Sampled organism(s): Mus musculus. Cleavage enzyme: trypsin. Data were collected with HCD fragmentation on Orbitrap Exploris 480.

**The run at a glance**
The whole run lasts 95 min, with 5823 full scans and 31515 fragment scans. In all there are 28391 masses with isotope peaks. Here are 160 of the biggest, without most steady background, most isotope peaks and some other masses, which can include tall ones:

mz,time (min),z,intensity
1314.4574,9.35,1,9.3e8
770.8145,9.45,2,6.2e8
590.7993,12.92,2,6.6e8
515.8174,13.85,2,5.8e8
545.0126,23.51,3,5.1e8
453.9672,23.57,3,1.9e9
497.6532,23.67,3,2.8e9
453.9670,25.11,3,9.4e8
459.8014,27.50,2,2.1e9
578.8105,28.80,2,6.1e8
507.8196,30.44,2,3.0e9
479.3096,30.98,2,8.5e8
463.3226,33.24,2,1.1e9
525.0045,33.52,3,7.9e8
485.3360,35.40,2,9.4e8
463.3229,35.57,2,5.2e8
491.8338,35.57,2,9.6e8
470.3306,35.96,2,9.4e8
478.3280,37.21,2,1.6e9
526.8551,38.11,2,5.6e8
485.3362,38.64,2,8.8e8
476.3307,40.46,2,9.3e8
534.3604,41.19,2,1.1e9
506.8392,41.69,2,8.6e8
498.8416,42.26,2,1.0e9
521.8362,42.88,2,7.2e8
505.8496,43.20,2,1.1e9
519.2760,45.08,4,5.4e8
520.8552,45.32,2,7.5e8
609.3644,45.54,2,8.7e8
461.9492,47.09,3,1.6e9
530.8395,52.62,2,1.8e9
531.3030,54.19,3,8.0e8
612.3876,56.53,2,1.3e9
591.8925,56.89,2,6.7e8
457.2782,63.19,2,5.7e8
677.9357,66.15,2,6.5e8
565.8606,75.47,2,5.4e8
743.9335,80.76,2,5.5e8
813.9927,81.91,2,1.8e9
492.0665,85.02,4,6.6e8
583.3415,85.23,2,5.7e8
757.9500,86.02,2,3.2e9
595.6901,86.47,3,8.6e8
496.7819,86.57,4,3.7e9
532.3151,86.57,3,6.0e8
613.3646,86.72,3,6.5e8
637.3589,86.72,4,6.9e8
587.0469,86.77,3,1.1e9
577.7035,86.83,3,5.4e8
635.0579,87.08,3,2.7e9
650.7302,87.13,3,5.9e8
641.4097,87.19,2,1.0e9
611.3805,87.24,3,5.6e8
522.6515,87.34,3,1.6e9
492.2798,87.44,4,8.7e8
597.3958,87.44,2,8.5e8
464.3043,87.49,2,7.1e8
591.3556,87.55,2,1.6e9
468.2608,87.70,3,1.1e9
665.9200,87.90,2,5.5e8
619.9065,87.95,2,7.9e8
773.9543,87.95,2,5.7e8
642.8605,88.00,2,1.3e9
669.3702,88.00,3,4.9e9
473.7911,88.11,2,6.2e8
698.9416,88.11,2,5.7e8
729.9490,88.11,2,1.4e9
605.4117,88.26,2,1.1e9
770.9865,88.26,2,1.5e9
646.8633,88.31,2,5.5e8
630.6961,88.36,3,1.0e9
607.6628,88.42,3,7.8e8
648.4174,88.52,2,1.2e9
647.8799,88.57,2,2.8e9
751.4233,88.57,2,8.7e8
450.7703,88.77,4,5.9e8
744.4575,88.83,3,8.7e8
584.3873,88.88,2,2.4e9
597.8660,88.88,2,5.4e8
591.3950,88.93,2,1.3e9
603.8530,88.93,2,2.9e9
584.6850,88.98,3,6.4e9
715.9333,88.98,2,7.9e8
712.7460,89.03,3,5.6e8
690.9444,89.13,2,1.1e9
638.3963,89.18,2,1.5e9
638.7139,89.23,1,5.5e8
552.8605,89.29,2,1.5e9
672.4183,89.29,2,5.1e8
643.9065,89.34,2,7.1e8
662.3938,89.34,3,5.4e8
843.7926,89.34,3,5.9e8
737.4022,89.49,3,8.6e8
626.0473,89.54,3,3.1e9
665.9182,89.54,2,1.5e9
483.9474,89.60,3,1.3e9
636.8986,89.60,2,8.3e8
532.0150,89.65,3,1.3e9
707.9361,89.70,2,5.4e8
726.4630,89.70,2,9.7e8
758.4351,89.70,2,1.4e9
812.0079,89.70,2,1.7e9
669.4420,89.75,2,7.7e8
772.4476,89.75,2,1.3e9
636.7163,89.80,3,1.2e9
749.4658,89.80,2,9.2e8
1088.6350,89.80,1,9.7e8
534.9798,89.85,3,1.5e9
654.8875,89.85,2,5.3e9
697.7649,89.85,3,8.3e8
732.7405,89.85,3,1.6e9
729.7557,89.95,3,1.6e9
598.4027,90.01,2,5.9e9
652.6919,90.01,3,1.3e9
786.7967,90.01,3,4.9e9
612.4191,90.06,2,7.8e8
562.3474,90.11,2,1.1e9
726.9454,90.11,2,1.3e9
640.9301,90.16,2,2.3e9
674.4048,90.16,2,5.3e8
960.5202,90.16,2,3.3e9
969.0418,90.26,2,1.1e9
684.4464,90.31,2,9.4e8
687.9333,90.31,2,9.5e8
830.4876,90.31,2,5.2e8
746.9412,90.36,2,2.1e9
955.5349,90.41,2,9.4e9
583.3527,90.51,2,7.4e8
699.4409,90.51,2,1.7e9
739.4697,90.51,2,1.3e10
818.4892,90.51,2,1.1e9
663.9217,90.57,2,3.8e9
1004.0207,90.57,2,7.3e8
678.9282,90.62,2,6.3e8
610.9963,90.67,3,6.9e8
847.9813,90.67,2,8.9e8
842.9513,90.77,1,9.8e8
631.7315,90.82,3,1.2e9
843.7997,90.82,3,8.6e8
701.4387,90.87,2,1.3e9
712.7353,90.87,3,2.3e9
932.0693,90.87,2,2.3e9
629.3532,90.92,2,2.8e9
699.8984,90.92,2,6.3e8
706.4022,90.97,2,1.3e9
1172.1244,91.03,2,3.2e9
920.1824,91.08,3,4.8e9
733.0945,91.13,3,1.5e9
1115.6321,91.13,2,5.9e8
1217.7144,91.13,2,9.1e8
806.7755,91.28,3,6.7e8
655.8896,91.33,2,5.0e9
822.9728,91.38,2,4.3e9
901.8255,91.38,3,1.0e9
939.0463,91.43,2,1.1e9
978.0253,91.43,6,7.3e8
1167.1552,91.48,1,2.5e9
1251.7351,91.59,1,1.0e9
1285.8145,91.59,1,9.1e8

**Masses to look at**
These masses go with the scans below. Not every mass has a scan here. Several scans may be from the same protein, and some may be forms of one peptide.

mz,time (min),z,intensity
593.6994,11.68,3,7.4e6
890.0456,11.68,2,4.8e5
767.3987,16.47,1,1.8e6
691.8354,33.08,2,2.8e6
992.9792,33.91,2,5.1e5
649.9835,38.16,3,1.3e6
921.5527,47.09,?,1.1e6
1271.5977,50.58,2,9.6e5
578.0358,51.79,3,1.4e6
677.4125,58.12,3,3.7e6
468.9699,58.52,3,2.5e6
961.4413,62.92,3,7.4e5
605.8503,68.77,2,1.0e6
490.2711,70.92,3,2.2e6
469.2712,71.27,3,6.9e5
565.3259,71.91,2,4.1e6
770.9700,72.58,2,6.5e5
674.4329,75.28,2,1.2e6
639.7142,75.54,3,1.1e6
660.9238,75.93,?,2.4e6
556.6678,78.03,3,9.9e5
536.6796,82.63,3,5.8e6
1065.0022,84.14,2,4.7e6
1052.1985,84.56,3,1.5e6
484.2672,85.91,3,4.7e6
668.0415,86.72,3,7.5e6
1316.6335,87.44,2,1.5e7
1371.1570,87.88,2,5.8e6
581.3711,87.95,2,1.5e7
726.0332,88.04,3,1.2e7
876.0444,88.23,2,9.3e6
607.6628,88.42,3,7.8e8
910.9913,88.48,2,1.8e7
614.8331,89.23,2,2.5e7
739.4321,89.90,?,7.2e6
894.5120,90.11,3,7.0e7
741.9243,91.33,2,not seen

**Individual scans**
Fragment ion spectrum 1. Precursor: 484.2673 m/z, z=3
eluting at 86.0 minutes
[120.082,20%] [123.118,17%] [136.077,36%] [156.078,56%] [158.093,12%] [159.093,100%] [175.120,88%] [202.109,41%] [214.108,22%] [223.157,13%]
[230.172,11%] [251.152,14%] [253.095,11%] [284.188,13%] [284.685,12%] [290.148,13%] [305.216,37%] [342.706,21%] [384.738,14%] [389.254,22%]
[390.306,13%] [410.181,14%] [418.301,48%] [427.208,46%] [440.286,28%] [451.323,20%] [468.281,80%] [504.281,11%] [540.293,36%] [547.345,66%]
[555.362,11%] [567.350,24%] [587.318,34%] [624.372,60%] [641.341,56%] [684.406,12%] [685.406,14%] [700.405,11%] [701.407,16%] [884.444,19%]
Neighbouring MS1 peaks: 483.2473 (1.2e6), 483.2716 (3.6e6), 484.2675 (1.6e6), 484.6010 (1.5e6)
Peak assignments: 136.077 imm. Y | 158.093 y1-17 | 159.093 imm. W | 175.120 y1 | 214.108 y3^2+ | 223.157 int LH-28 | 251.152 int LH | 253.095 int HD | 290.148 y2 | 305.216 whole tag | 410.181 y3-17 | 427.208 y3 | 440.286 a1 | 468.281 b1 | 540.293 y4 | 567.350 b2 | 624.372 b3 | 641.341 y5 | 884.444 y7
Ranked matches:
1. (tmtpro)-YVGWTLHDR: 99%

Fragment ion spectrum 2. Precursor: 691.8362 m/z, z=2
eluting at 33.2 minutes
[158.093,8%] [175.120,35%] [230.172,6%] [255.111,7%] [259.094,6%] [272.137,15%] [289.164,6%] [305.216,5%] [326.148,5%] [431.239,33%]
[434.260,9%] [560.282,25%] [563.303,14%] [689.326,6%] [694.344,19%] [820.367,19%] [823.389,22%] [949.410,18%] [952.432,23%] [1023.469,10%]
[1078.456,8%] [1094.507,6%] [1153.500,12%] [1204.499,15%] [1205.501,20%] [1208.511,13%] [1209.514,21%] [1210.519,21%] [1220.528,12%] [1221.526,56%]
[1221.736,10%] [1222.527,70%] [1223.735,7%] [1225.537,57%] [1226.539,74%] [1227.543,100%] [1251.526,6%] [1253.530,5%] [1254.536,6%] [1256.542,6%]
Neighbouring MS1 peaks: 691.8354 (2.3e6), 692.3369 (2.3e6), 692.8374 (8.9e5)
Peak assignments: 158.093 y1-17 | 175.120 y1 | 272.137 y2-17 | 289.164 y2 | 305.216 whole tag | 431.239 y4 | 434.260 b1 | 560.282 y5 | 563.303 b2 | 689.326 y6 | 694.344 b3 | 820.367 y7 | 823.389 b4 | 949.410 y8 | 952.432 b5 | 1023.469 b6 | 1094.507 b7
Ranked matches:
1. (tmtpro)-EEMEEAANR: 99%

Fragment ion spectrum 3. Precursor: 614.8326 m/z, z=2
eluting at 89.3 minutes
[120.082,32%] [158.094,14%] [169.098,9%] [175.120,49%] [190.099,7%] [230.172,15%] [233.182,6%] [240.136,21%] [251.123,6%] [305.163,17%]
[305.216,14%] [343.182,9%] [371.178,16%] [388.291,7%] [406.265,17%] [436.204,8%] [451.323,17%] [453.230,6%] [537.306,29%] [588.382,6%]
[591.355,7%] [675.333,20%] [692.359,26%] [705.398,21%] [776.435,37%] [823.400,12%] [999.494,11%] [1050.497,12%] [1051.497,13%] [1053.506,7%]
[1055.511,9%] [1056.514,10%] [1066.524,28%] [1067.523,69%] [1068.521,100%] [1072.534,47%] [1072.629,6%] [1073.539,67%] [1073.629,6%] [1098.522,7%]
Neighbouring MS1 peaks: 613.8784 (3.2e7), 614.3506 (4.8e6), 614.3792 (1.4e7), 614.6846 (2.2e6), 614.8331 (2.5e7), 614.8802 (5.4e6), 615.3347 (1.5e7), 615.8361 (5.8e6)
Peak assignments: 120.082 imm. F | 158.094 y1-17 | 175.120 y1 | 240.136 int PAA | 305.163 y2-17 | 305.216 whole tag | 371.178 int MPAA | 406.265 b1 | 436.204 y3-17 | 453.230 y3 | 537.306 b2 | 675.333 y6-17 | 692.359 y6 | 705.398 b4 | 776.435 b5 | 823.400 y7
Ranked matches:
1. (tmtpro)-TMPAAMFR: 99%

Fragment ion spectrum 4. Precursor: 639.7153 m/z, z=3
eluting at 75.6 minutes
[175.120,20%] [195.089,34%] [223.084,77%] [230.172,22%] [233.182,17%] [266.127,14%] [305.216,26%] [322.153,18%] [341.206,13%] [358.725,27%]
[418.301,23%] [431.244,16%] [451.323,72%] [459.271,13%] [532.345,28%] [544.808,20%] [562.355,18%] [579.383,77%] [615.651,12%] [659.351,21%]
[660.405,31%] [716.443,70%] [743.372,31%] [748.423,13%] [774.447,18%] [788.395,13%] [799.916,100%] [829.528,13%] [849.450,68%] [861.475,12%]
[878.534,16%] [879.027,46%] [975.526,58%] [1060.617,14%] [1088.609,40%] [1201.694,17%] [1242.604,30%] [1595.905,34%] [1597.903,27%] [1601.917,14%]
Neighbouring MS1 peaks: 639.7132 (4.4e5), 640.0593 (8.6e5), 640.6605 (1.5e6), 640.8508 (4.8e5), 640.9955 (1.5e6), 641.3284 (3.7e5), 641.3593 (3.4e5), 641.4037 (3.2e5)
Peak assignments: 266.127 int HQ | 305.216 whole tag | 358.725 y3^2+ | 418.301 b1 | 451.323 y1 | 532.345 b2 | 562.355 y2-17 | 579.383 y2 | 660.405 b3 | 716.443 y3 | 774.447 b4 | 829.528 y4 | 861.475 b5 | 975.526 b6 | 1060.617 a7 | 1088.609 b7 | 1201.694 b8
Ranked matches:
1. (tmtpro)-LNQNSNLIHQK(tmtpro): 99%

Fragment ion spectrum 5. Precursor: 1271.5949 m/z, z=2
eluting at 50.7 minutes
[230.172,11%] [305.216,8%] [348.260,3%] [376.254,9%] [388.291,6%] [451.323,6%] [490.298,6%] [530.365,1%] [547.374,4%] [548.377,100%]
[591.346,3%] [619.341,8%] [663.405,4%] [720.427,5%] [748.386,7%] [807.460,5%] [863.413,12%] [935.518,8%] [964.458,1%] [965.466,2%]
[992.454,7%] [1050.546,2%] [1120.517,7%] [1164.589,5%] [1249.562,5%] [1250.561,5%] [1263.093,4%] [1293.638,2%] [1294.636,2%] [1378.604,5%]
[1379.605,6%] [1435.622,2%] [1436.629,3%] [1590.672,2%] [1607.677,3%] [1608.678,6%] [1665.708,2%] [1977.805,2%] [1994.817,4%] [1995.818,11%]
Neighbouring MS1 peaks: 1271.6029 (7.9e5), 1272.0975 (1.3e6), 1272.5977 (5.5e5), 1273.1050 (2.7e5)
Peak assignments: 305.216 whole tag | 348.260 a1 | 376.254 b1 | 451.323 y1 | 490.298 b2 | 530.365 y2-18 | 548.377 y2 | 591.346 a3 | 619.341 b3 | 663.405 y3 | 720.427 y4 | 748.386 b4 | 807.460 y5 | 863.413 b5 | 935.518 y7 | 964.458 a6 | 992.454 b6 | 1050.546 y8 | 1120.517 b7 | 1164.589 y10 | 1249.562 b8 | 1250.561 b8 M+1 | 1263.093 p-17^2+ | 1293.638 y11 | 1294.636 y11 M+1 | 1378.604 b9 | 1379.605 b9 M+1 | 1435.622 b10 | 1436.629 b10 M+1 | 1607.677 b12 | 1977.805 b17-17 | 1994.817 b17
Ranked matches:
1. (tmtpro)-ANEEDEQEEGGDGASGDPK(tmtpro): 99%

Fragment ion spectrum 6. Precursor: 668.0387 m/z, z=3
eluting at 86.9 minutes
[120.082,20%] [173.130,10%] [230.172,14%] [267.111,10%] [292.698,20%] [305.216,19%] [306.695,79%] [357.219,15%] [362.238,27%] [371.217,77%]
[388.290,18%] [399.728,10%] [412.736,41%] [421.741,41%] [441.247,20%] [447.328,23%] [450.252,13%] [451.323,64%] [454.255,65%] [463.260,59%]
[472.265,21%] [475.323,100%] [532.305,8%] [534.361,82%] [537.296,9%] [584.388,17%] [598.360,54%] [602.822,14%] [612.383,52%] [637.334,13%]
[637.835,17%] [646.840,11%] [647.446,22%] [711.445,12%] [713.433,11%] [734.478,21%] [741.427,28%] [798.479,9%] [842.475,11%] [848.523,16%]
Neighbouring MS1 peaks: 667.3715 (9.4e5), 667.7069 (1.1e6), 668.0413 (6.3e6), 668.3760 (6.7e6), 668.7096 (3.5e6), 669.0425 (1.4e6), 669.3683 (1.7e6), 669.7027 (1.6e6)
Peak assignments: 120.082 imm. F | 267.111 int HE | 305.216 whole tag | 306.695 b3^2+ | 362.238 b1 | 371.217 b4^2+ | 412.736 b5-18^2+ | 421.741 b5^2+ | 447.328 a2 | 451.323 y1 | 463.260 b6-18^2+ | 472.265 b6^2+ | 475.323 b2 | 534.361 y2-64 | 584.388 a3 | 598.360 y2 | 602.822 b8^2+ | 612.383 b3 | 637.334 b9-18^2+ | 637.835 b9-18^2+ M+1 | 647.446 y3-64 | 711.445 y3 | 713.433 a4 | 734.478 y4-64 | 741.427 b4 | 798.479 y4 | 842.475 b5 | 848.523 y5-64
Ranked matches:
1. (tmtpro)-GIHETTFNSIM(ox)K(tmtpro): 99%

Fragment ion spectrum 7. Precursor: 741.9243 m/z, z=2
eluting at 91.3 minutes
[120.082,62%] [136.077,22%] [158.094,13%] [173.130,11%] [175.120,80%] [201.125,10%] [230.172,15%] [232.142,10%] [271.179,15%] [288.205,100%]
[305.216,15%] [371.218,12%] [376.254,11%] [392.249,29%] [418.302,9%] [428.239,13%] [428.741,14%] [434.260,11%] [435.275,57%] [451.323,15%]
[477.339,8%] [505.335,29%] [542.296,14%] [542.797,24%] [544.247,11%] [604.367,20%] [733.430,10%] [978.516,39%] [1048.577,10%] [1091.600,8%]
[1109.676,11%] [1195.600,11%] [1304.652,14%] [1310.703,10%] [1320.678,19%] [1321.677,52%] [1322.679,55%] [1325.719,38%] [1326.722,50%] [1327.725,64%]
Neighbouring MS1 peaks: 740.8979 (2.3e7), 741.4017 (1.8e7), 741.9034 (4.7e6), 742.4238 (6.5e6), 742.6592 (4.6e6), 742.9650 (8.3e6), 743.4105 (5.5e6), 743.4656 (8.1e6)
Peak assignments: 120.082 imm. F | 158.094 y1-17 | 173.130 int TV-28 | 175.120 y1 | 201.125 int TV | 271.179 y2-17 | 288.205 y2 | 305.216 whole tag | 392.249 b1 | 435.275 y3 | 477.339 a2 | 505.335 b2 | 544.247 int PMTVD | 733.430 b4 | 978.516 y8 | 1048.577 b7 | 1091.600 y9
Ranked matches:
1. (tmtpro)-SIPMTVDFIR: 99%

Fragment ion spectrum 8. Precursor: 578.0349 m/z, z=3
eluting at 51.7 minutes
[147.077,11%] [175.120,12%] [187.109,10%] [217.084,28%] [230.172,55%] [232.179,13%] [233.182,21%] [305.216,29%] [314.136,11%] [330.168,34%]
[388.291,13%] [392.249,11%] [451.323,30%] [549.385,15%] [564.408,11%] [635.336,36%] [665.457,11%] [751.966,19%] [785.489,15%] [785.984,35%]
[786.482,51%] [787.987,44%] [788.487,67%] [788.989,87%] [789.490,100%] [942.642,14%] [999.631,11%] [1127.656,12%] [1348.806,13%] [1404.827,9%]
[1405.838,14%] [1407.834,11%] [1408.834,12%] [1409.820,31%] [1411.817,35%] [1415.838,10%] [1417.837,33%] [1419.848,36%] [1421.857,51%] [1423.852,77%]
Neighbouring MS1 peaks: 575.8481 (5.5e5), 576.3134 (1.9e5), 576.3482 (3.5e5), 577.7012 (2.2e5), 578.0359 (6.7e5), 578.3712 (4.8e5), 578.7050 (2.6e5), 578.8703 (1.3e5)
Peak assignments: 305.216 whole tag | 392.249 b1 | 451.323 y1 | 549.385 y4^2+ | 564.408 y2 | 635.336 b3 | 665.457 y3
Ranked matches:
1. (tmtpro)-SQDK(tmtpro)TLK(tmtpro): 90%

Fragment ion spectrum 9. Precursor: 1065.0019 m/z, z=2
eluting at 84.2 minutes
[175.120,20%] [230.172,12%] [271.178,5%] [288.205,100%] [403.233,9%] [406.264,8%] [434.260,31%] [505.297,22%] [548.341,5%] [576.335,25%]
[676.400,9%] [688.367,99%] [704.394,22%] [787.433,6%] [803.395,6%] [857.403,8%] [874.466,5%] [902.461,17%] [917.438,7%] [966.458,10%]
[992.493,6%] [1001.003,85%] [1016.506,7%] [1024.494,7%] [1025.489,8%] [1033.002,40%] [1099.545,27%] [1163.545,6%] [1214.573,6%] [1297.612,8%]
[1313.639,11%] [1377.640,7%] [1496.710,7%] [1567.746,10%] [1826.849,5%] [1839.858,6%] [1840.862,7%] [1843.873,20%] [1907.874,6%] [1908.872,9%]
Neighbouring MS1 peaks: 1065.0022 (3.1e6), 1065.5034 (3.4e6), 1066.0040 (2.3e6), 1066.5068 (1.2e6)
Peak assignments: 175.120 y1 | 271.178 y2-17 | 288.205 y2 | 403.233 y3 | 406.264 a1 | 434.260 b1 | 505.297 b2 | 548.341 a3 | 576.335 b3 | 676.400 a4 | 688.367 y6 | 704.394 b4 | 787.433 b5-64 | 803.395 y7 | 902.461 b6-64 | 917.438 y8 | 966.458 b6 | 1016.506 y9 | 1033.002 p-64^2+ | 1099.545 y10-64 | 1163.545 y10 | 1214.573 y11-64 | 1377.640 b10-64
Ranked matches:
1. (tmtpro)-EAAQM(ox)DM(ox)VNDGVEDLR: 99%

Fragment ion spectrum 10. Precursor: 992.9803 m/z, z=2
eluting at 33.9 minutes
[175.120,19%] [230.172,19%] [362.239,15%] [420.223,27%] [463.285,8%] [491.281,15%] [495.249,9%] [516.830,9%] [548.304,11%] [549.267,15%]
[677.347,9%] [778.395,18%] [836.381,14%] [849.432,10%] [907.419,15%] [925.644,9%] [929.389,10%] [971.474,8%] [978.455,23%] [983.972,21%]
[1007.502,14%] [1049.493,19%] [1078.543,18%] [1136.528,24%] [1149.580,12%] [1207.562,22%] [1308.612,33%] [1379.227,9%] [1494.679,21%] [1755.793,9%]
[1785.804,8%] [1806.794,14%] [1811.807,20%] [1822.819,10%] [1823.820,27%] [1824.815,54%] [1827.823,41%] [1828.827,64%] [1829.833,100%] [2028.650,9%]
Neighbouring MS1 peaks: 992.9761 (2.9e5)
Peak assignments: 175.120 y1 | 362.239 b1 | 420.223 y4 | 463.285 a2 | 491.281 b2 | 548.304 b3 | 549.267 y5 | 677.347 b4 | 778.395 b5 | 836.381 y8 | 849.432 b6 | 907.419 y9 | 978.455 y10 | 983.972 p-18^2+ | 1007.502 b8 | 1049.493 y11 | 1078.543 b9 | 1136.528 y12 | 1149.580 b10 | 1207.562 y13 | 1308.612 y14 | 1494.679 y16
Ranked matches:
1. (tmtpro)-GEGETASAAAGTEEGTSR: 99%

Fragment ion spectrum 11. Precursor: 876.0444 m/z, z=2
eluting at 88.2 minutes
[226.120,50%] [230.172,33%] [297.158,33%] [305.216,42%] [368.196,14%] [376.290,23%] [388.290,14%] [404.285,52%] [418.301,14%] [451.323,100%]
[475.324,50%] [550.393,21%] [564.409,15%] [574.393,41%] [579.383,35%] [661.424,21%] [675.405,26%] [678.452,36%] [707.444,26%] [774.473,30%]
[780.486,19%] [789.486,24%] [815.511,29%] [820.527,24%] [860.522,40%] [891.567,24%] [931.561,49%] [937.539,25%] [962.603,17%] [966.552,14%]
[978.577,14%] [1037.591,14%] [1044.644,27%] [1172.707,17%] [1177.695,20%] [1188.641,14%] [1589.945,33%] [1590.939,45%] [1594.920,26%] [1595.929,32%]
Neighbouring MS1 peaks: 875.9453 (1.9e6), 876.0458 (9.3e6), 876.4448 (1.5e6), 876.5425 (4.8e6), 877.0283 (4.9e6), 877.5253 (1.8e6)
Peak assignments: 305.216 whole tag | 376.290 a1 | 404.285 b1 | 451.323 y1 | 475.324 b2 | 574.393 b3 | 579.383 y2 | 661.424 b4 | 707.444 y3 | 789.486 b5 | 820.527 y4 | 860.522 b6 | 891.567 y5 | 931.561 b7 | 962.603 y6 | 1044.644 b8 | 1172.707 b9 | 1177.695 y8
Ranked matches:
1. (tmtpro)-VAVSQAALQQK(tmtpro): 99%

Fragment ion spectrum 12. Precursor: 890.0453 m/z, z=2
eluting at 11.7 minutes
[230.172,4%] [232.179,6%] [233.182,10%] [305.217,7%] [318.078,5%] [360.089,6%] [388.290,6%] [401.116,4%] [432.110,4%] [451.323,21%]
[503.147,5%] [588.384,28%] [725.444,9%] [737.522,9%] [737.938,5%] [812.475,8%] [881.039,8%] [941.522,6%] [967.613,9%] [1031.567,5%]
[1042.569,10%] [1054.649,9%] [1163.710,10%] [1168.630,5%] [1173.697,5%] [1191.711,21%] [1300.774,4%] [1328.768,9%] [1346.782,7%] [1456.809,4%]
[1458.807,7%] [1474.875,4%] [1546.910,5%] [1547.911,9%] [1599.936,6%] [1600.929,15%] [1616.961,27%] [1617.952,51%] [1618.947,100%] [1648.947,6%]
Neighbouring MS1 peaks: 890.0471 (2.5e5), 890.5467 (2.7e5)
Peak assignments: 305.217 whole tag | 451.323 y1 | 588.384 y2 | 725.444 y3 | 737.522 b1 | 812.475 y4 | 881.039 p-18^2+ | 941.522 y5 | 967.613 b3 | 1042.569 y6 | 1054.649 b4 | 1163.710 a5 | 1173.697 b5-18 | 1191.711 b5 | 1300.774 a6 | 1328.768 b6
Ranked matches:
1. (tmtpro)-K(tmtpro)TESHHK(tmtpro): 99%

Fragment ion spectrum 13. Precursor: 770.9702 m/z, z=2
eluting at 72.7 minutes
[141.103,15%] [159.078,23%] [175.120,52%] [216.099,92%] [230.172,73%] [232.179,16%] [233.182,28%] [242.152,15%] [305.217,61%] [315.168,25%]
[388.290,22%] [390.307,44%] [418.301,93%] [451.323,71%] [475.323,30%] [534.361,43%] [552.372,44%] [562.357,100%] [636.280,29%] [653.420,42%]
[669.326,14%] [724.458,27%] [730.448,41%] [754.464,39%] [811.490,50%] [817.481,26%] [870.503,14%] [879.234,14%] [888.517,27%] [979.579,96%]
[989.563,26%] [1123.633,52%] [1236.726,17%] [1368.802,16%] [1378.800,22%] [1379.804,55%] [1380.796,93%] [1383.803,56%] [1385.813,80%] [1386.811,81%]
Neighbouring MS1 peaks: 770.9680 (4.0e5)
Peak assignments: 159.078 int AS | 305.217 whole tag | 390.307 a1 | 418.301 b1 | 451.323 y1 | 475.323 b2 | 534.361 a3 | 552.372 y2 | 562.357 b3 | 653.420 y3 | 724.458 y4 | 730.448 b5 | 811.490 y5 | 817.481 b6 | 870.503 b7-18 | 888.517 b7 | 979.579 y7 | 989.563 b8 | 1123.633 y9
Ranked matches:
1. (tmtpro)-LGSPASATTK(tmtpro): 99%

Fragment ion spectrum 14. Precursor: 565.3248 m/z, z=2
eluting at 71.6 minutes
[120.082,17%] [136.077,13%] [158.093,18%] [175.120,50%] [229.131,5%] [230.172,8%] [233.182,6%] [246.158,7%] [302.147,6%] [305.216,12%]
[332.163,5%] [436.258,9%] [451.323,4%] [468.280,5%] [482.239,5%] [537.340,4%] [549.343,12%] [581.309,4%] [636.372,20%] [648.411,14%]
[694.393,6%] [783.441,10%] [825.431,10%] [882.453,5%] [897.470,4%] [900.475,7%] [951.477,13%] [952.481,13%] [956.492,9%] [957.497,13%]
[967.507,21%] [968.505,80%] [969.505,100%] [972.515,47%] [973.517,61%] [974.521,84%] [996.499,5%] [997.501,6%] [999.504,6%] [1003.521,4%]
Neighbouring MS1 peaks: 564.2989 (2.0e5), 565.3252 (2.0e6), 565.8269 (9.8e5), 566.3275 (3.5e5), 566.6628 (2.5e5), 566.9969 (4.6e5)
Peak assignments: 136.077 imm. Y | 158.093 y1-17 | 175.120 y1 | 302.147 y3-17 | 305.216 whole tag | 436.258 b1 | 482.239 y4 | 549.343 b2 | 581.309 y5 | 648.411 b3 | 694.393 y6
Ranked matches:
1. (tmtpro)-MIVYSGR: 95%

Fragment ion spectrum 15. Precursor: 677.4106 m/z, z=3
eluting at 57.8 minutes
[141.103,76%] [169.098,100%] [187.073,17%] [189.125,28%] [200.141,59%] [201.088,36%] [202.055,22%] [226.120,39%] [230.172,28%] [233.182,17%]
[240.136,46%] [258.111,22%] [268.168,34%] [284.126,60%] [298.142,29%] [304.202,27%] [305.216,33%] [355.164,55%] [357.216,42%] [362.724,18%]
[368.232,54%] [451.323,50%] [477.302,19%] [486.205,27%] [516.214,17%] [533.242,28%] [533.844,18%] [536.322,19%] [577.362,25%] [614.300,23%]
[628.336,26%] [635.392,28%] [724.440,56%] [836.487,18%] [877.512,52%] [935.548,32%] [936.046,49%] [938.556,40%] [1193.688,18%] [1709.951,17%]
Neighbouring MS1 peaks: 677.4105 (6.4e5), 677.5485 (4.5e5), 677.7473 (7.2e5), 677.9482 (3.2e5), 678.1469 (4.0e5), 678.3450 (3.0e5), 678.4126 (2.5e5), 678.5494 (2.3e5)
Peak assignments: 305.216 whole tag | 451.323 y1 | 477.302 b3^2+ | 533.844 b4^2+ | 577.362 b5^2+ | 877.512 y6
Ranked matches:
1. (tmtpro)-SK(tmtpro)ELSPGSGQK(tmtpro): 90%

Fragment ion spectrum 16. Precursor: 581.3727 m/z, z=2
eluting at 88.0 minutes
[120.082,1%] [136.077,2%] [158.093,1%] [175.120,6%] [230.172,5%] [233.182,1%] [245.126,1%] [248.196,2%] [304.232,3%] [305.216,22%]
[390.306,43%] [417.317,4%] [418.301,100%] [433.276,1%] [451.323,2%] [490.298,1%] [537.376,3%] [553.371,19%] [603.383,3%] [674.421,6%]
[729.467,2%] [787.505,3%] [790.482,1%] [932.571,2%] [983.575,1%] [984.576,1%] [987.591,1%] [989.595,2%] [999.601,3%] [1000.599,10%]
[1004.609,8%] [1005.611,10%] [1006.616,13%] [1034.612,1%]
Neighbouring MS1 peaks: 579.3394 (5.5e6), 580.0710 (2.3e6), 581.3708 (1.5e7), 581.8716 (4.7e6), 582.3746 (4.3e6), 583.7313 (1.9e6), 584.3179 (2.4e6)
Peak assignments: 158.093 y1-17 | 175.120 y1 | 245.126 y2-17 | 305.216 whole tag | 433.276 b1 | 490.298 b2 | 603.383 b3 | 674.421 b4 | 729.467 y7 | 787.505 b5
Ranked matches:
1. (tmtpro)-QGIALLSR: 90%

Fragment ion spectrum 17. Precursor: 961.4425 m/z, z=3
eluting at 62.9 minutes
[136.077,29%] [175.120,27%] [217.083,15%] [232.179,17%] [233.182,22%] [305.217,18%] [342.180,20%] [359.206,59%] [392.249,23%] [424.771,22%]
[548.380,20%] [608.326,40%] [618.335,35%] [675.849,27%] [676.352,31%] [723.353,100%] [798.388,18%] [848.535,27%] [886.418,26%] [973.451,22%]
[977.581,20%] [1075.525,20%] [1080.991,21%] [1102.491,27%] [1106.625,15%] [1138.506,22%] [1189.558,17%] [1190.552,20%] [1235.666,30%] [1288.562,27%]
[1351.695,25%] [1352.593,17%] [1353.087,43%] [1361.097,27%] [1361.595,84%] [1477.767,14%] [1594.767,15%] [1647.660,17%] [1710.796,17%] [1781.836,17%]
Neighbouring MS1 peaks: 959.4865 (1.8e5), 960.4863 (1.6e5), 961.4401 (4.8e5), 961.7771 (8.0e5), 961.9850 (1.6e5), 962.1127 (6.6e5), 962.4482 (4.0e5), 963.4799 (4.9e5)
Peak assignments: 136.077 imm. Y | 175.120 y1 | 217.083 int TD | 305.217 whole tag | 342.180 y3-17 | 359.206 y3 | 392.249 b1 | 424.771 y5^2+ | 608.326 b3 | 618.335 y8^2+ | 675.849 y9^2+ | 676.352 y9^2+ M+1 | 723.353 b4 | 848.535 y5 | 886.418 b5 | 973.451 b6 | 977.581 y6 | 1102.491 b7 | 1106.625 y7 | 1235.666 y8 | 1288.562 b9 | 1594.767 y11 | 1647.660 b12
Ranked matches:
1. (tmtpro)-STDDYSEADEDDEEEGK(tmtpro)PSR: 99%

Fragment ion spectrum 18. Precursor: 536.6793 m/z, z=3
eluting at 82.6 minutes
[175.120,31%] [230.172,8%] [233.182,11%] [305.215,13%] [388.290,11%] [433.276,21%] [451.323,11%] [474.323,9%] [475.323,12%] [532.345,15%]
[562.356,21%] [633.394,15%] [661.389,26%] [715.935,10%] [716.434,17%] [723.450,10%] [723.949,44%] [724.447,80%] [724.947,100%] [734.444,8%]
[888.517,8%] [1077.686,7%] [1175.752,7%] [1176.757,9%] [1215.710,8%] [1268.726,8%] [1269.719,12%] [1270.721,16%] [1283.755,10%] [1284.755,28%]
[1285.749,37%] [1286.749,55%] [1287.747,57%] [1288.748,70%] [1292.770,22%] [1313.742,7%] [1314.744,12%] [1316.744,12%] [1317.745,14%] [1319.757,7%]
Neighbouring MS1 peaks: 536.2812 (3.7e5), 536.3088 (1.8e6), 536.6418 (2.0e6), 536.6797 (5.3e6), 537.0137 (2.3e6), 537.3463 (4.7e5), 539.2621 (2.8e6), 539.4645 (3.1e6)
Peak assignments: 175.120 y1 | 305.215 whole tag | 433.276 b1 | 474.323 y5^2+ | 532.345 b2 | 633.394 a3 | 661.389 b3 | 888.517 b5 | 1175.752 y7 | 1176.757 y7 M+1
Ranked matches:
1. (tmtpro)-QVEINLK(tmtpro)R: 98%

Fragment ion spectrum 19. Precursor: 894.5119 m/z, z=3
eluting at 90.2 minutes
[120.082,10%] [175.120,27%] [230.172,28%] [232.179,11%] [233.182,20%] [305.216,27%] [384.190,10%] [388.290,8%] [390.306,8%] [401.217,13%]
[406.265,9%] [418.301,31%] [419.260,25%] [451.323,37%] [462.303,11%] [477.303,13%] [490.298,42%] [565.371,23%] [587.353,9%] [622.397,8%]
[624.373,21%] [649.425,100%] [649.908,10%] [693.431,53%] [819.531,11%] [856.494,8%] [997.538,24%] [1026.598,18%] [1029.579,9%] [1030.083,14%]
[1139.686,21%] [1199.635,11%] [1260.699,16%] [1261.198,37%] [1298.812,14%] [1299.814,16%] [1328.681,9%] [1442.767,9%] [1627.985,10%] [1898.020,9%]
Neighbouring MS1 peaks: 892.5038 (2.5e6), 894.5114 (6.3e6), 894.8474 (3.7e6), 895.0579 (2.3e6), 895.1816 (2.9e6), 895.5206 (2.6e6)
Peak assignments: 120.082 imm. F | 175.120 y1 | 305.216 whole tag | 384.190 y3-17 | 401.217 y3 | 406.265 b1 | 477.303 b2 | 624.373 b3 | 997.538 y9 | 1029.579 y16^2+ | 1030.083 y16^2+ M+1 | 1199.635 y11 | 1328.681 y12
Ranked matches:
1. (tmtpro)-TAFPSK(tmtpro)LETTPTTSPLPER: 90%

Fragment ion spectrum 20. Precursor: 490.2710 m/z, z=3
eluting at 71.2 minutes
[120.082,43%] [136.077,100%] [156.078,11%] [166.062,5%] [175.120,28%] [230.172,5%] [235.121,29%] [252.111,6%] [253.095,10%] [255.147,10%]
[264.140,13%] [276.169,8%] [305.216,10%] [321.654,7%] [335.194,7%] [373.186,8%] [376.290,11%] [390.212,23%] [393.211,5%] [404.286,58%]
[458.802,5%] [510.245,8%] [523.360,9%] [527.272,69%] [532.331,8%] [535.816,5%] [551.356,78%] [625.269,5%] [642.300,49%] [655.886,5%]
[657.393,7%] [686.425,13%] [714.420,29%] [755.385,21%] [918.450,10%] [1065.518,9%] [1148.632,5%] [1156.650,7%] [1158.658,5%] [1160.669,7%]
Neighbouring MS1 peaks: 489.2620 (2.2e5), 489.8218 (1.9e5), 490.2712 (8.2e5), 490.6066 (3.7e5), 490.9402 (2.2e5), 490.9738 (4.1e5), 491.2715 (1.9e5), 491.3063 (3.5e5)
Peak assignments: 120.082 imm. F | 136.077 imm. Y | 175.120 y1 | 252.111 int HN | 253.095 int DH | 264.140 y4^2+ | 276.169 y2 | 305.216 whole tag | 321.654 y5^2+ | 373.186 y3-17 | 376.290 a1 | 390.212 y3 | 404.286 b1 | 510.245 y4-17 | 523.360 a2 | 527.272 y4 | 551.356 b2 | 625.269 y5-17 | 642.300 y5 | 686.425 a3 | 714.420 b3 | 755.385 y6 | 918.450 y7 | 1065.518 y8
Ranked matches:
1. (tmtpro)-VFYIDHNTR: 99%

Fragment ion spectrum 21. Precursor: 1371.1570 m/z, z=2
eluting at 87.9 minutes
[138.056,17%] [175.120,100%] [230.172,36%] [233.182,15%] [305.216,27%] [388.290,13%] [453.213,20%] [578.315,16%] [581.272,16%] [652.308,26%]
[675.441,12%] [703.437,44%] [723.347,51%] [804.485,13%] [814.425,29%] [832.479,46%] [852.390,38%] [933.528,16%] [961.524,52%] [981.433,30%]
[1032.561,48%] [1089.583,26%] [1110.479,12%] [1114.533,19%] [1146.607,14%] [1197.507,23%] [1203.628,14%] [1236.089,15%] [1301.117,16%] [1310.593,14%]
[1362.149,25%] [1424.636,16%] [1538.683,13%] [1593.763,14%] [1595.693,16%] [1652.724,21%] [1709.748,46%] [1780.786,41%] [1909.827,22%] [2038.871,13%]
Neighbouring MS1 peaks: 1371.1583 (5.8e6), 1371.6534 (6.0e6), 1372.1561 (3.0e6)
Peak assignments: 175.120 y1 | 305.216 whole tag | 453.213 y3 | 581.272 y4 | 652.308 y5 | 675.441 a3 | 703.437 b3 | 723.347 y6 | 804.485 a4 | 832.479 b4 | 852.390 y7 | 933.528 a5 | 961.524 b5 | 981.433 y8 | 1032.561 b6 | 1089.583 b7 | 1110.479 y9 | 1146.607 b8 | 1197.507 y10 | 1203.628 b9 | 1236.089 y22^2+ | 1310.593 y11 | 1362.149 p-18^2+ | 1424.636 y13 | 1538.683 y15 | 1595.693 y16 | 1652.724 y17 | 1709.748 y18 | 1780.786 y19 | 1909.827 y20 | 2038.871 y21
Ranked matches:
1. (ac)-VEK(tmtpro)EEAGGGGGGGISEEEAAQYDR: 99%

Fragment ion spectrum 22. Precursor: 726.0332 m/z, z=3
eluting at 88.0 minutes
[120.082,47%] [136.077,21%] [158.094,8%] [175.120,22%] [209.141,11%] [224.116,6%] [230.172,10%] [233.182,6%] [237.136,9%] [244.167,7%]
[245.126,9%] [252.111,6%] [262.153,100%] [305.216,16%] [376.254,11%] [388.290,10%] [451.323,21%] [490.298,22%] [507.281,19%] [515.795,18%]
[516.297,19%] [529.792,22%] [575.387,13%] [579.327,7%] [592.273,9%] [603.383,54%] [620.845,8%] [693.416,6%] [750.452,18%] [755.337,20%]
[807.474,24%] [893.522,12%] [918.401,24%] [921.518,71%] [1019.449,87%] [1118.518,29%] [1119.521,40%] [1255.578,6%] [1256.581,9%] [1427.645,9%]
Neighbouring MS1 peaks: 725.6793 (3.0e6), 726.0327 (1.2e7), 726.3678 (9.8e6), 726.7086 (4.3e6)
Peak assignments: 120.082 imm. F | 136.077 imm. Y | 158.094 y1-17 | 175.120 y1 | 209.141 int HV-28 | 224.116 int NH-28 | 237.136 int HV | 245.126 y2-17 | 252.111 int NH | 262.153 y2 | 305.216 whole tag | 376.254 b1 | 490.298 b3 | 529.792 b8^2+ | 575.387 a4 | 579.327 b9^2+ | 592.273 y5 | 603.383 b4 | 620.845 b10-18^2+ | 750.452 b5 | 755.337 y6 | 807.474 b6 | 893.522 a7 | 918.401 y7 | 921.518 b7 | 1019.449 y8 | 1118.518 y9 | 1119.521 y9 M+1 | 1255.578 y10 | 1256.581 y10 M+1
Ranked matches:
1. (tmtpro)-AGGLFGNHVTYYQSDSR: 99%

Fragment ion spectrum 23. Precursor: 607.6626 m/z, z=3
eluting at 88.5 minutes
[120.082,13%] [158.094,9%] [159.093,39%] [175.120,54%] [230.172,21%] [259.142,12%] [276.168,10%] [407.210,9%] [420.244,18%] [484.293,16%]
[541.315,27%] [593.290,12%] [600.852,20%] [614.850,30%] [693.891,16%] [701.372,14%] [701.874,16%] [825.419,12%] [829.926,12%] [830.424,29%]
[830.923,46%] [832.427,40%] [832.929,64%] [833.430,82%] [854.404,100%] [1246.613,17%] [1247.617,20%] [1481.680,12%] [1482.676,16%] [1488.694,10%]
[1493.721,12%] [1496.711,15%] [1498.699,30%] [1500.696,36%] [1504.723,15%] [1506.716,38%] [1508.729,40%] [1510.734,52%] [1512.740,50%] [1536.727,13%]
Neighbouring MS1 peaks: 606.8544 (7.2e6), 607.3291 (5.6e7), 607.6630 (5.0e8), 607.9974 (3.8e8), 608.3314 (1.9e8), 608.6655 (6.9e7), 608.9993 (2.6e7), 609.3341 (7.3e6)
Peak assignments: 120.082 imm. F | 158.094 y1-17 | 159.093 imm. W | 175.120 y1 | 259.142 y2-17 | 276.168 y2 | 407.210 y3 | 420.244 b1 | 484.293 b3^2+ | 541.315 b4^2+ | 593.290 y4 | 614.850 b5^2+ | 701.372 y8^2+ | 701.874 y8^2+ M+1 | 854.404 y6
Ranked matches:
1. (tmtpro)-DK(tmtpro)DNFWMTR: 99%

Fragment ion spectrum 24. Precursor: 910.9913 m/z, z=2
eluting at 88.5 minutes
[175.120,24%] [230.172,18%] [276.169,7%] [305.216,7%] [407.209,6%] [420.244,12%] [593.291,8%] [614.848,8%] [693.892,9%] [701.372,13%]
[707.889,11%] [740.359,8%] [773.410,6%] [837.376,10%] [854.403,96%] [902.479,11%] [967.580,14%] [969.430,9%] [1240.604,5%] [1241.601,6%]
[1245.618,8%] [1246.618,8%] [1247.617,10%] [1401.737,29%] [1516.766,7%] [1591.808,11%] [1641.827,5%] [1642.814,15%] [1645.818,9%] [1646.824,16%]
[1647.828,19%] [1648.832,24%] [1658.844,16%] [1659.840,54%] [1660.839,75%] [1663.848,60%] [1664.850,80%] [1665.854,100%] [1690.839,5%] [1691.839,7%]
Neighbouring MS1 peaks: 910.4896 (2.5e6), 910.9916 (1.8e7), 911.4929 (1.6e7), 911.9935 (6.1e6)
Same neutral mass as scan 23, at another charge and at about the same time. The peaks in common include that scan's b1, b5^2+, y1, y2, y3, y4, y6 and y8^2+.
Peak assignments: 175.120 y1 | 276.169 y2 | 305.216 whole tag | 407.209 y3 | 420.244 b1 | 593.291 y4 | 614.848 b5^2+ | 701.372 y8^2+ | 707.889 b6^2+ | 740.359 y5 | 773.410 b7^2+ | 837.376 y6-17 | 854.403 y6 | 902.479 p-17^2+ | 967.580 b3 | 969.430 y7 | 1401.737 y8
Ranked matches:
1. (tmtpro)-DK(tmtpro)DNFWMTR: 99%

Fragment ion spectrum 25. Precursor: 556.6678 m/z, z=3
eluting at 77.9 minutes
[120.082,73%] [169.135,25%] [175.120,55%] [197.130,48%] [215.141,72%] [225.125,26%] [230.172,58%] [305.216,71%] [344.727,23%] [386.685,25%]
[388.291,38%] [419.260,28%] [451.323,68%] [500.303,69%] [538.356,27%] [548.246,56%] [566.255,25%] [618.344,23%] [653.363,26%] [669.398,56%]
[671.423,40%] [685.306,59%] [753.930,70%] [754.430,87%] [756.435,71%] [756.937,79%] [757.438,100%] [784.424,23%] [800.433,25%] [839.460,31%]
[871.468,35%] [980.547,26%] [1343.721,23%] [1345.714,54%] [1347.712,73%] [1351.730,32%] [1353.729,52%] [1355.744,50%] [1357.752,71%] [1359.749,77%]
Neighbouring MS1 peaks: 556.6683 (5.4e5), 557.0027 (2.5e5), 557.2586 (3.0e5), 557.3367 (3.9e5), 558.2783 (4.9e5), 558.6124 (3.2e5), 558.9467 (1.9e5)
Peak assignments: 305.216 whole tag | 344.727 b3^2+ | 419.260 b1 | 451.323 y1 | 500.303 b6^2+ | 538.356 y2 | 669.398 y3 | 671.423 b3-17 | 784.424 y4 | 980.547 y6
Ranked matches:
1. (tmtpro)-NLRPVDMSK(tmtpro): 99%
Further peaks fit a co-eluting peptide: (tmtpro)-FNSFAIHGSNDR, 3+, precursor 556.96. Ions: 175.120 y1 | 548.246 y5 | 653.363 b3 | 685.306 y6 | 800.433 b4 | 871.468 b5

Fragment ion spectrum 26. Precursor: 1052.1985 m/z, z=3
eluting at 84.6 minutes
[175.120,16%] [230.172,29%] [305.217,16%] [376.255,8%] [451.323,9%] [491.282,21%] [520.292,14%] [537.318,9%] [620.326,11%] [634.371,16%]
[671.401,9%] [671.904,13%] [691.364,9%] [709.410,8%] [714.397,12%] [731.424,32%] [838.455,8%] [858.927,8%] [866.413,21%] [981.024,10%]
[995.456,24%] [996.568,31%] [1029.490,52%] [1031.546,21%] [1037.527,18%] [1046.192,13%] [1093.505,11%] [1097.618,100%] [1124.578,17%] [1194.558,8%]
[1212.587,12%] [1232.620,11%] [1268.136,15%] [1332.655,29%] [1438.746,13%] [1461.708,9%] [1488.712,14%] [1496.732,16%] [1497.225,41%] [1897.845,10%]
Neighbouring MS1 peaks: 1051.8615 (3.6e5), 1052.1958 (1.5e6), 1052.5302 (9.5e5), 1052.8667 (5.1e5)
Peak assignments: 175.120 y1 | 305.217 whole tag | 376.255 b1 | 491.282 b2 | 520.292 y5-17 | 537.318 y5 | 620.326 b3 | 634.371 y6 | 691.364 b4 | 714.397 y7-17 | 731.424 y7 | 858.927 b14^2+ | 981.024 y19^2+ | 996.568 y10 | 1029.490 b17^2+ | 1031.546 y20^2+ | 1046.192 p-18^3+ | 1093.505 b8 | 1097.618 y11 | 1124.578 y22^2+ | 1194.558 b9 | 1212.587 b21^2+ | 1232.620 y24^2+ | 1268.136 y25^2+ | 1332.655 y26^2+ | 1438.746 y14
Ranked matches:
1. (tmtpro)-ADEASEGETPAPTRPEDTPPAPPPPPAR: 99%

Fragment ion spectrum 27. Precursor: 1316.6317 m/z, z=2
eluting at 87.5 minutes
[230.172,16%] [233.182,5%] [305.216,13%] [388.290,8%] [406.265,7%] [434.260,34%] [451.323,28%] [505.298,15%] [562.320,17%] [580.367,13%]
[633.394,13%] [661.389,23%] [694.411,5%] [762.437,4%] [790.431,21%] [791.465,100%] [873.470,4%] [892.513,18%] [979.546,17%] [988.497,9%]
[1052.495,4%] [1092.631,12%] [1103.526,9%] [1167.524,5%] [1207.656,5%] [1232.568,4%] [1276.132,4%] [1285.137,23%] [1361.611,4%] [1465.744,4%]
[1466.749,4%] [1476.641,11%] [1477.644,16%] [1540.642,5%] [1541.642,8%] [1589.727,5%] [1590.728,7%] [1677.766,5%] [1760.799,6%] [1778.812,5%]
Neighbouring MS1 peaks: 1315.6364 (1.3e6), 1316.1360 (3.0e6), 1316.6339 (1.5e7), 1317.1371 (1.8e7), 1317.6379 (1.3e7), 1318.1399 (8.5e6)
Peak assignments: 305.216 whole tag | 406.265 a1 | 434.260 b1 | 451.323 y1 | 505.298 b2 | 562.320 b3 | 580.367 y2 | 633.394 a4 | 661.389 b4 | 694.411 y3 | 762.437 a5 | 790.431 b5 | 791.465 y4 | 873.470 b6-64 | 892.513 y5 | 979.546 y6 | 988.497 b7-64 | 1052.495 b7 | 1092.631 y7 | 1103.526 b8-64 | 1167.524 b8 | 1207.656 y8 | 1232.568 b9-64 | 1361.611 b10-64 | 1465.744 y10 | 1466.749 y10 M+1 | 1476.641 b11-64 | 1477.644 b11-64 M+1 | 1540.642 b11 | 1541.642 b11 M+1 | 1589.727 b12-64 | 1590.728 b12-64 M+1
Ranked matches:
1. (tmtpro)-EAGVEM(ox)DDEEDLSTPNEK(tmtpro): 99%

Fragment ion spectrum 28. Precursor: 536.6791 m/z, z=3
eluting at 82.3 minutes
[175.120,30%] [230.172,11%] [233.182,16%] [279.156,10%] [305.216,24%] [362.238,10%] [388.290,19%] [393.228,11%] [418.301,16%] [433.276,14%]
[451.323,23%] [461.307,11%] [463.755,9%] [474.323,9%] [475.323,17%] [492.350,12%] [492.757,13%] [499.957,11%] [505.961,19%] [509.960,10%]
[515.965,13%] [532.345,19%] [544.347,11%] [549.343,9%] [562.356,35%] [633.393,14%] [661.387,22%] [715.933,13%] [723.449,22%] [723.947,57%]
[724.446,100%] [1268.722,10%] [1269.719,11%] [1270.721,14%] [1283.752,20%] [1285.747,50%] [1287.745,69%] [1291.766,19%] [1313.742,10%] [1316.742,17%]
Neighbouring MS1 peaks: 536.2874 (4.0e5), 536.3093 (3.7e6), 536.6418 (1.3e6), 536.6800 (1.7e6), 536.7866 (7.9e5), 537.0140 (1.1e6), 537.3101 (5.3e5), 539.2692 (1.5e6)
Same precursor as scan 18 and at about the same time. The peaks in common include that scan's b1, b2, b3, y1 and y5^2+.
Peak assignments: 175.120 y1 | 305.216 whole tag | 433.276 b1 | 474.323 y5^2+ | 532.345 b2 | 633.393 a3 | 661.387 b3
Ranked matches:
1. (tmtpro)-QVEINLK(tmtpro)R: 90%

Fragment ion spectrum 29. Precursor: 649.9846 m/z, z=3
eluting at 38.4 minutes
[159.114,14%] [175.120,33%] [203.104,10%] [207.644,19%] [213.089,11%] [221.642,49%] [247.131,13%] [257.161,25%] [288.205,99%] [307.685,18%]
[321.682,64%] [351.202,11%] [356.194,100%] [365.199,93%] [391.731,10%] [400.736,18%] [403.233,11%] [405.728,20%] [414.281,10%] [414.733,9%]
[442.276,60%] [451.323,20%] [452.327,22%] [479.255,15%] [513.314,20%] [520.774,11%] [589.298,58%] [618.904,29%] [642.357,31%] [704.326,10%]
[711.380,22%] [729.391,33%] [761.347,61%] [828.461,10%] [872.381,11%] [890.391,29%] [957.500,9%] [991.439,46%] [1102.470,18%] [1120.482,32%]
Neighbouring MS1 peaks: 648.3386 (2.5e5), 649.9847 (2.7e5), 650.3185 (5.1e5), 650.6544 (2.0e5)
Peak assignments: 175.120 y1 | 221.642 b1^2+ | 257.161 b2^2+ | 288.205 y2 | 321.682 b3^2+ | 356.194 b4-18^2+ | 365.199 b4^2+ | 403.233 y3 | 405.728 b5-18^2+ | 414.281 a1 | 414.733 b5^2+ | 442.276 b1 | 479.255 b6^2+ | 513.314 b2 | 520.774 b7-18^2+ | 589.298 y5 | 642.357 b3 | 704.326 y6 | 711.380 b4-18 | 729.391 b4 | 761.347 y7 | 828.461 b5 | 872.381 y8-18 | 890.391 y8 | 957.500 b6 | 991.439 y9 | 1102.470 y10-18 | 1120.482 y10
Ranked matches:
1. (tmtpro)-HAESVETEGDGEDLR: 99%

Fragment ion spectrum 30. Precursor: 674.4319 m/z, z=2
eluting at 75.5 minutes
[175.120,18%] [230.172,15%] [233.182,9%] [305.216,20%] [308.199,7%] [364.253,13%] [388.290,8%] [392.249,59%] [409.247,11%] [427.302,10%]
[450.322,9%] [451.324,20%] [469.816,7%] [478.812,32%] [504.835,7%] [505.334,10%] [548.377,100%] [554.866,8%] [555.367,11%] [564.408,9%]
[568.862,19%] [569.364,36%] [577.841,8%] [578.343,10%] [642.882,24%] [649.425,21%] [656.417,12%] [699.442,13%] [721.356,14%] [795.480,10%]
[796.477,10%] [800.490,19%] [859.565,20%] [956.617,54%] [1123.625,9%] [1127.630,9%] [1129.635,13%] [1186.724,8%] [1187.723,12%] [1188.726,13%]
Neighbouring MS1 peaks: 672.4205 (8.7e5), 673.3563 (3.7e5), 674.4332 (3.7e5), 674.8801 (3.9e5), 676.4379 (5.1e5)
Peak assignments: 305.216 whole tag | 308.199 int PPL | 364.253 a1 | 392.249 b1 | 409.247 int PPLT | 451.324 y1 | 478.812 y6^2+ | 548.377 y2 | 649.425 y3 | 699.442 b4 | 800.490 b5 | 859.565 y5 | 956.617 y6
Ranked matches:
1. (tmtpro)-SPPLTPK(tmtpro): 98%

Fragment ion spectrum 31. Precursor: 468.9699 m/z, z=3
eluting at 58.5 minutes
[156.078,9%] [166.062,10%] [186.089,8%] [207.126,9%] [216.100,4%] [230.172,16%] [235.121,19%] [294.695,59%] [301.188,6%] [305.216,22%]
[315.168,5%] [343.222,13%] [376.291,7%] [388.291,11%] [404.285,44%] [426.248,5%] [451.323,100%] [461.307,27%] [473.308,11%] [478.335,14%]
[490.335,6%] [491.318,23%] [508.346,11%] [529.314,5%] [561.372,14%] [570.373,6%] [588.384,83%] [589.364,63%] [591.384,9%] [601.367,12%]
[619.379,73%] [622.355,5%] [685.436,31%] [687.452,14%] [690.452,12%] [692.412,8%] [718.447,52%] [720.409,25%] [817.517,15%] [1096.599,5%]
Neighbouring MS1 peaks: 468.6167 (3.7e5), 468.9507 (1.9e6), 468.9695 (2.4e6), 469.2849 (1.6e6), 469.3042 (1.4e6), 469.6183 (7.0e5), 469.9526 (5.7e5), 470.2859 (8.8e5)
Peak assignments: 216.100 int SQ | 294.695 y2^2+ | 305.216 whole tag | 315.168 int SQV | 376.291 a1 | 404.285 b1 | 451.323 y1 | 473.308 b2-18 | 491.318 b2 | 570.373 y2-18 | 588.384 y2 | 591.384 a3 | 601.367 b3-18 | 619.379 b3 | 687.452 y3 | 690.452 a4 | 718.447 b4 | 817.517 b5
Ranked matches:
1. (tmtpro)-VSQVVHK(tmtpro): 99%

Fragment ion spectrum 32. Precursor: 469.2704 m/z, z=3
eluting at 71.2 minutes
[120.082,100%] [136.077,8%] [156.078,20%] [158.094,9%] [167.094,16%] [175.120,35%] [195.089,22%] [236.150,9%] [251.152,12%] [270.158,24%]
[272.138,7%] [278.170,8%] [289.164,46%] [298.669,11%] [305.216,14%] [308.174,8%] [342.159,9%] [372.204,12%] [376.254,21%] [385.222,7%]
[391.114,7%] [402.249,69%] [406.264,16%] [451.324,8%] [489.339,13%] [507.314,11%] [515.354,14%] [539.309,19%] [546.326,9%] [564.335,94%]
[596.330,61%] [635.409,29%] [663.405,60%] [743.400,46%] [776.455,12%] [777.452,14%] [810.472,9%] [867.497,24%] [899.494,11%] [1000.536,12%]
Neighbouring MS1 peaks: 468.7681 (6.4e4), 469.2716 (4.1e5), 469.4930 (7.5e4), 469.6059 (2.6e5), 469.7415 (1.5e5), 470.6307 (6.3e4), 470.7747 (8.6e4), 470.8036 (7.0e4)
Peak assignments: 120.082 imm. F | 158.094 y1-17 | 167.094 int GH-28 | 175.120 y1 | 195.089 int GH | 251.152 int HL | 270.158 y5^2+ | 272.138 y3-17 | 289.164 y3 | 298.669 y6^2+ | 305.216 whole tag | 308.174 int GHL | 342.159 int FGH | 372.204 y7^2+ | 385.222 y4-17 | 402.249 y4 | 406.264 b1 | 507.314 b2 | 539.309 y5 | 546.326 b3-18 | 564.335 b3 | 596.330 y6 | 635.409 a4 | 663.405 b4 | 743.400 y7 | 810.472 b5 | 867.497 b6 | 899.494 y9 | 1000.536 y10
Ranked matches:
1. (tmtpro)-TTGVFGHLGGR: 99%

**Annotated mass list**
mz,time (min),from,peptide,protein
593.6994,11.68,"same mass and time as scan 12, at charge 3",(tmtpro)-K(tmtpro)TESHHK(tmtpro),H2ac4 (or a close relative)
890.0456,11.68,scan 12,(tmtpro)-K(tmtpro)TESHHK(tmtpro),H2ac4 (or a close relative)
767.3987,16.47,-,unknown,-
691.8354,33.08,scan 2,(tmtpro)-EEMEEAANR,Arhgap44
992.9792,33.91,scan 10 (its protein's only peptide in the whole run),(tmtpro)-GEGETASAAAGTEEGTSR,Ogfod1 (rests on one peptide)
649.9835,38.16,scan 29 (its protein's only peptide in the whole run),(tmtpro)-HAESVETEGDGEDLR,Rwdd2a (rests on one peptide)
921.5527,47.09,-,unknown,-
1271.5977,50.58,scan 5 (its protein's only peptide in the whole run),(tmtpro)-ANEEDEQEEGGDGASGDPK(tmtpro),Pdap1 (rests on one peptide)
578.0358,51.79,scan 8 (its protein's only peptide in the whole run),(tmtpro)-SQDK(tmtpro)TLK(tmtpro),Mgll (rests on one peptide)
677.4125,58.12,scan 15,(tmtpro)-SK(tmtpro)ELSPGSGQK(tmtpro),Arhgap44
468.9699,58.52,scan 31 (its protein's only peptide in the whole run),(tmtpro)-VSQVVHK(tmtpro),Serpina3g (or a close relative) (rests on one peptide)
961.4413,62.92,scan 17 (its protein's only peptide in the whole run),(tmtpro)-STDDYSEADEDDEEEGK(tmtpro)PSR,Rsf1 (rests on one peptide)
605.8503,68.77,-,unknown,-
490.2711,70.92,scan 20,(tmtpro)-VFYIDHNTR,Wwc2
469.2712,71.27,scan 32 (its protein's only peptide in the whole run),(tmtpro)-TTGVFGHLGGR,Unc5d (rests on one peptide)
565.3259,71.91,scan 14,(tmtpro)-MIVYSGR,Sez6l
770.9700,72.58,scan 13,(tmtpro)-LGSPASATTK(tmtpro),Sez6l
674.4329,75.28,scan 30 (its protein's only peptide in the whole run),(tmtpro)-SPPLTPK(tmtpro),Ahi1 (rests on one peptide)
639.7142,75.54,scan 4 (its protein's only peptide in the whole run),(tmtpro)-LNQNSNLIHQK(tmtpro),Dync2h1 (rests on one peptide)
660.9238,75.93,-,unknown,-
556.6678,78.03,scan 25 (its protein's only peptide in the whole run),(tmtpro)-NLRPVDMSK(tmtpro),Ehbp1 (rests on one peptide)
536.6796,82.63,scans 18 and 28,(tmtpro)-QVEINLK(tmtpro)R,Lrrc7
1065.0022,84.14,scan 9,(tmtpro)-EAAQM(ox)DM(ox)VNDGVEDLR,Gstp1
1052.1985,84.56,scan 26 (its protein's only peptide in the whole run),(tmtpro)-ADEASEGETPAPTRPEDTPPAPPPPPAR,Fbxo46 (rests on one peptide)
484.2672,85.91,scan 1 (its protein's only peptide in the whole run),(tmtpro)-YVGWTLHDR,Stag1 (rests on one peptide)
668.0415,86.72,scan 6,(tmtpro)-GIHETTFNSIM(ox)K(tmtpro),Actg1 (or a close relative)
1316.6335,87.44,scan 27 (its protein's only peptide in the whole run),(tmtpro)-EAGVEM(ox)DDEEDLSTPNEK(tmtpro),Dars1 (rests on one peptide)
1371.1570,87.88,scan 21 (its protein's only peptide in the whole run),(ac)-VEK(tmtpro)EEAGGGGGGGISEEEAAQYDR,Sae1 (rests on one peptide)
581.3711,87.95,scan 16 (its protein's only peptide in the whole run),(tmtpro)-QGIALLSR,Snx30 (rests on one peptide)
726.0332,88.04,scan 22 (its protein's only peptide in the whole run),(tmtpro)-AGGLFGNHVTYYQSDSR,Cacna1c (rests on one peptide)
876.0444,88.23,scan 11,(tmtpro)-VAVSQAALQQK(tmtpro),Wwc2
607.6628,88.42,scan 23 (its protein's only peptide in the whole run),(tmtpro)-DK(tmtpro)DNFWMTR,Actr2 (rests on one peptide)
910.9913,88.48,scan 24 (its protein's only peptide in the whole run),(tmtpro)-DK(tmtpro)DNFWMTR,Actr2 (rests on one peptide)
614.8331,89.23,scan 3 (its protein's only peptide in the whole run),(tmtpro)-TMPAAMFR,Apba2 (rests on one peptide)
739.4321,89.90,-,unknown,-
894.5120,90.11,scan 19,(tmtpro)-TAFPSK(tmtpro)LETTPTTSPLPER,Lrrc7
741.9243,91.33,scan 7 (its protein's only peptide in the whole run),(tmtpro)-SIPMTVDFIR,Hprt1 (rests on one peptide)

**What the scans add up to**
- Scans 2 and 15: 2 peptides of Rho GTPase-activating protein 44 (Arhgap44, Q5SSM3). These scans cover residues 181-189 and 594-604 of its 814 residues.
- Scans 11 and 20: 2 peptides of Protein WWC2 (Wwc2, Q6NXJ0). These scans cover residues 26-34 and 771-781 of its 1187 residues.
- Scans 13 and 14: 2 peptides of Seizure 6-like protein (Sez6l, Q6P1D5). These scans cover residues 127-136 and 446-452 of its 963 residues.
- Scans 18, 19 and 28: 2 peptides of Leucine-rich repeat-containing protein 7 (Lrrc7, Q80TE7). These scans cover residues 560-567 and 856-874 of its 1490 residues.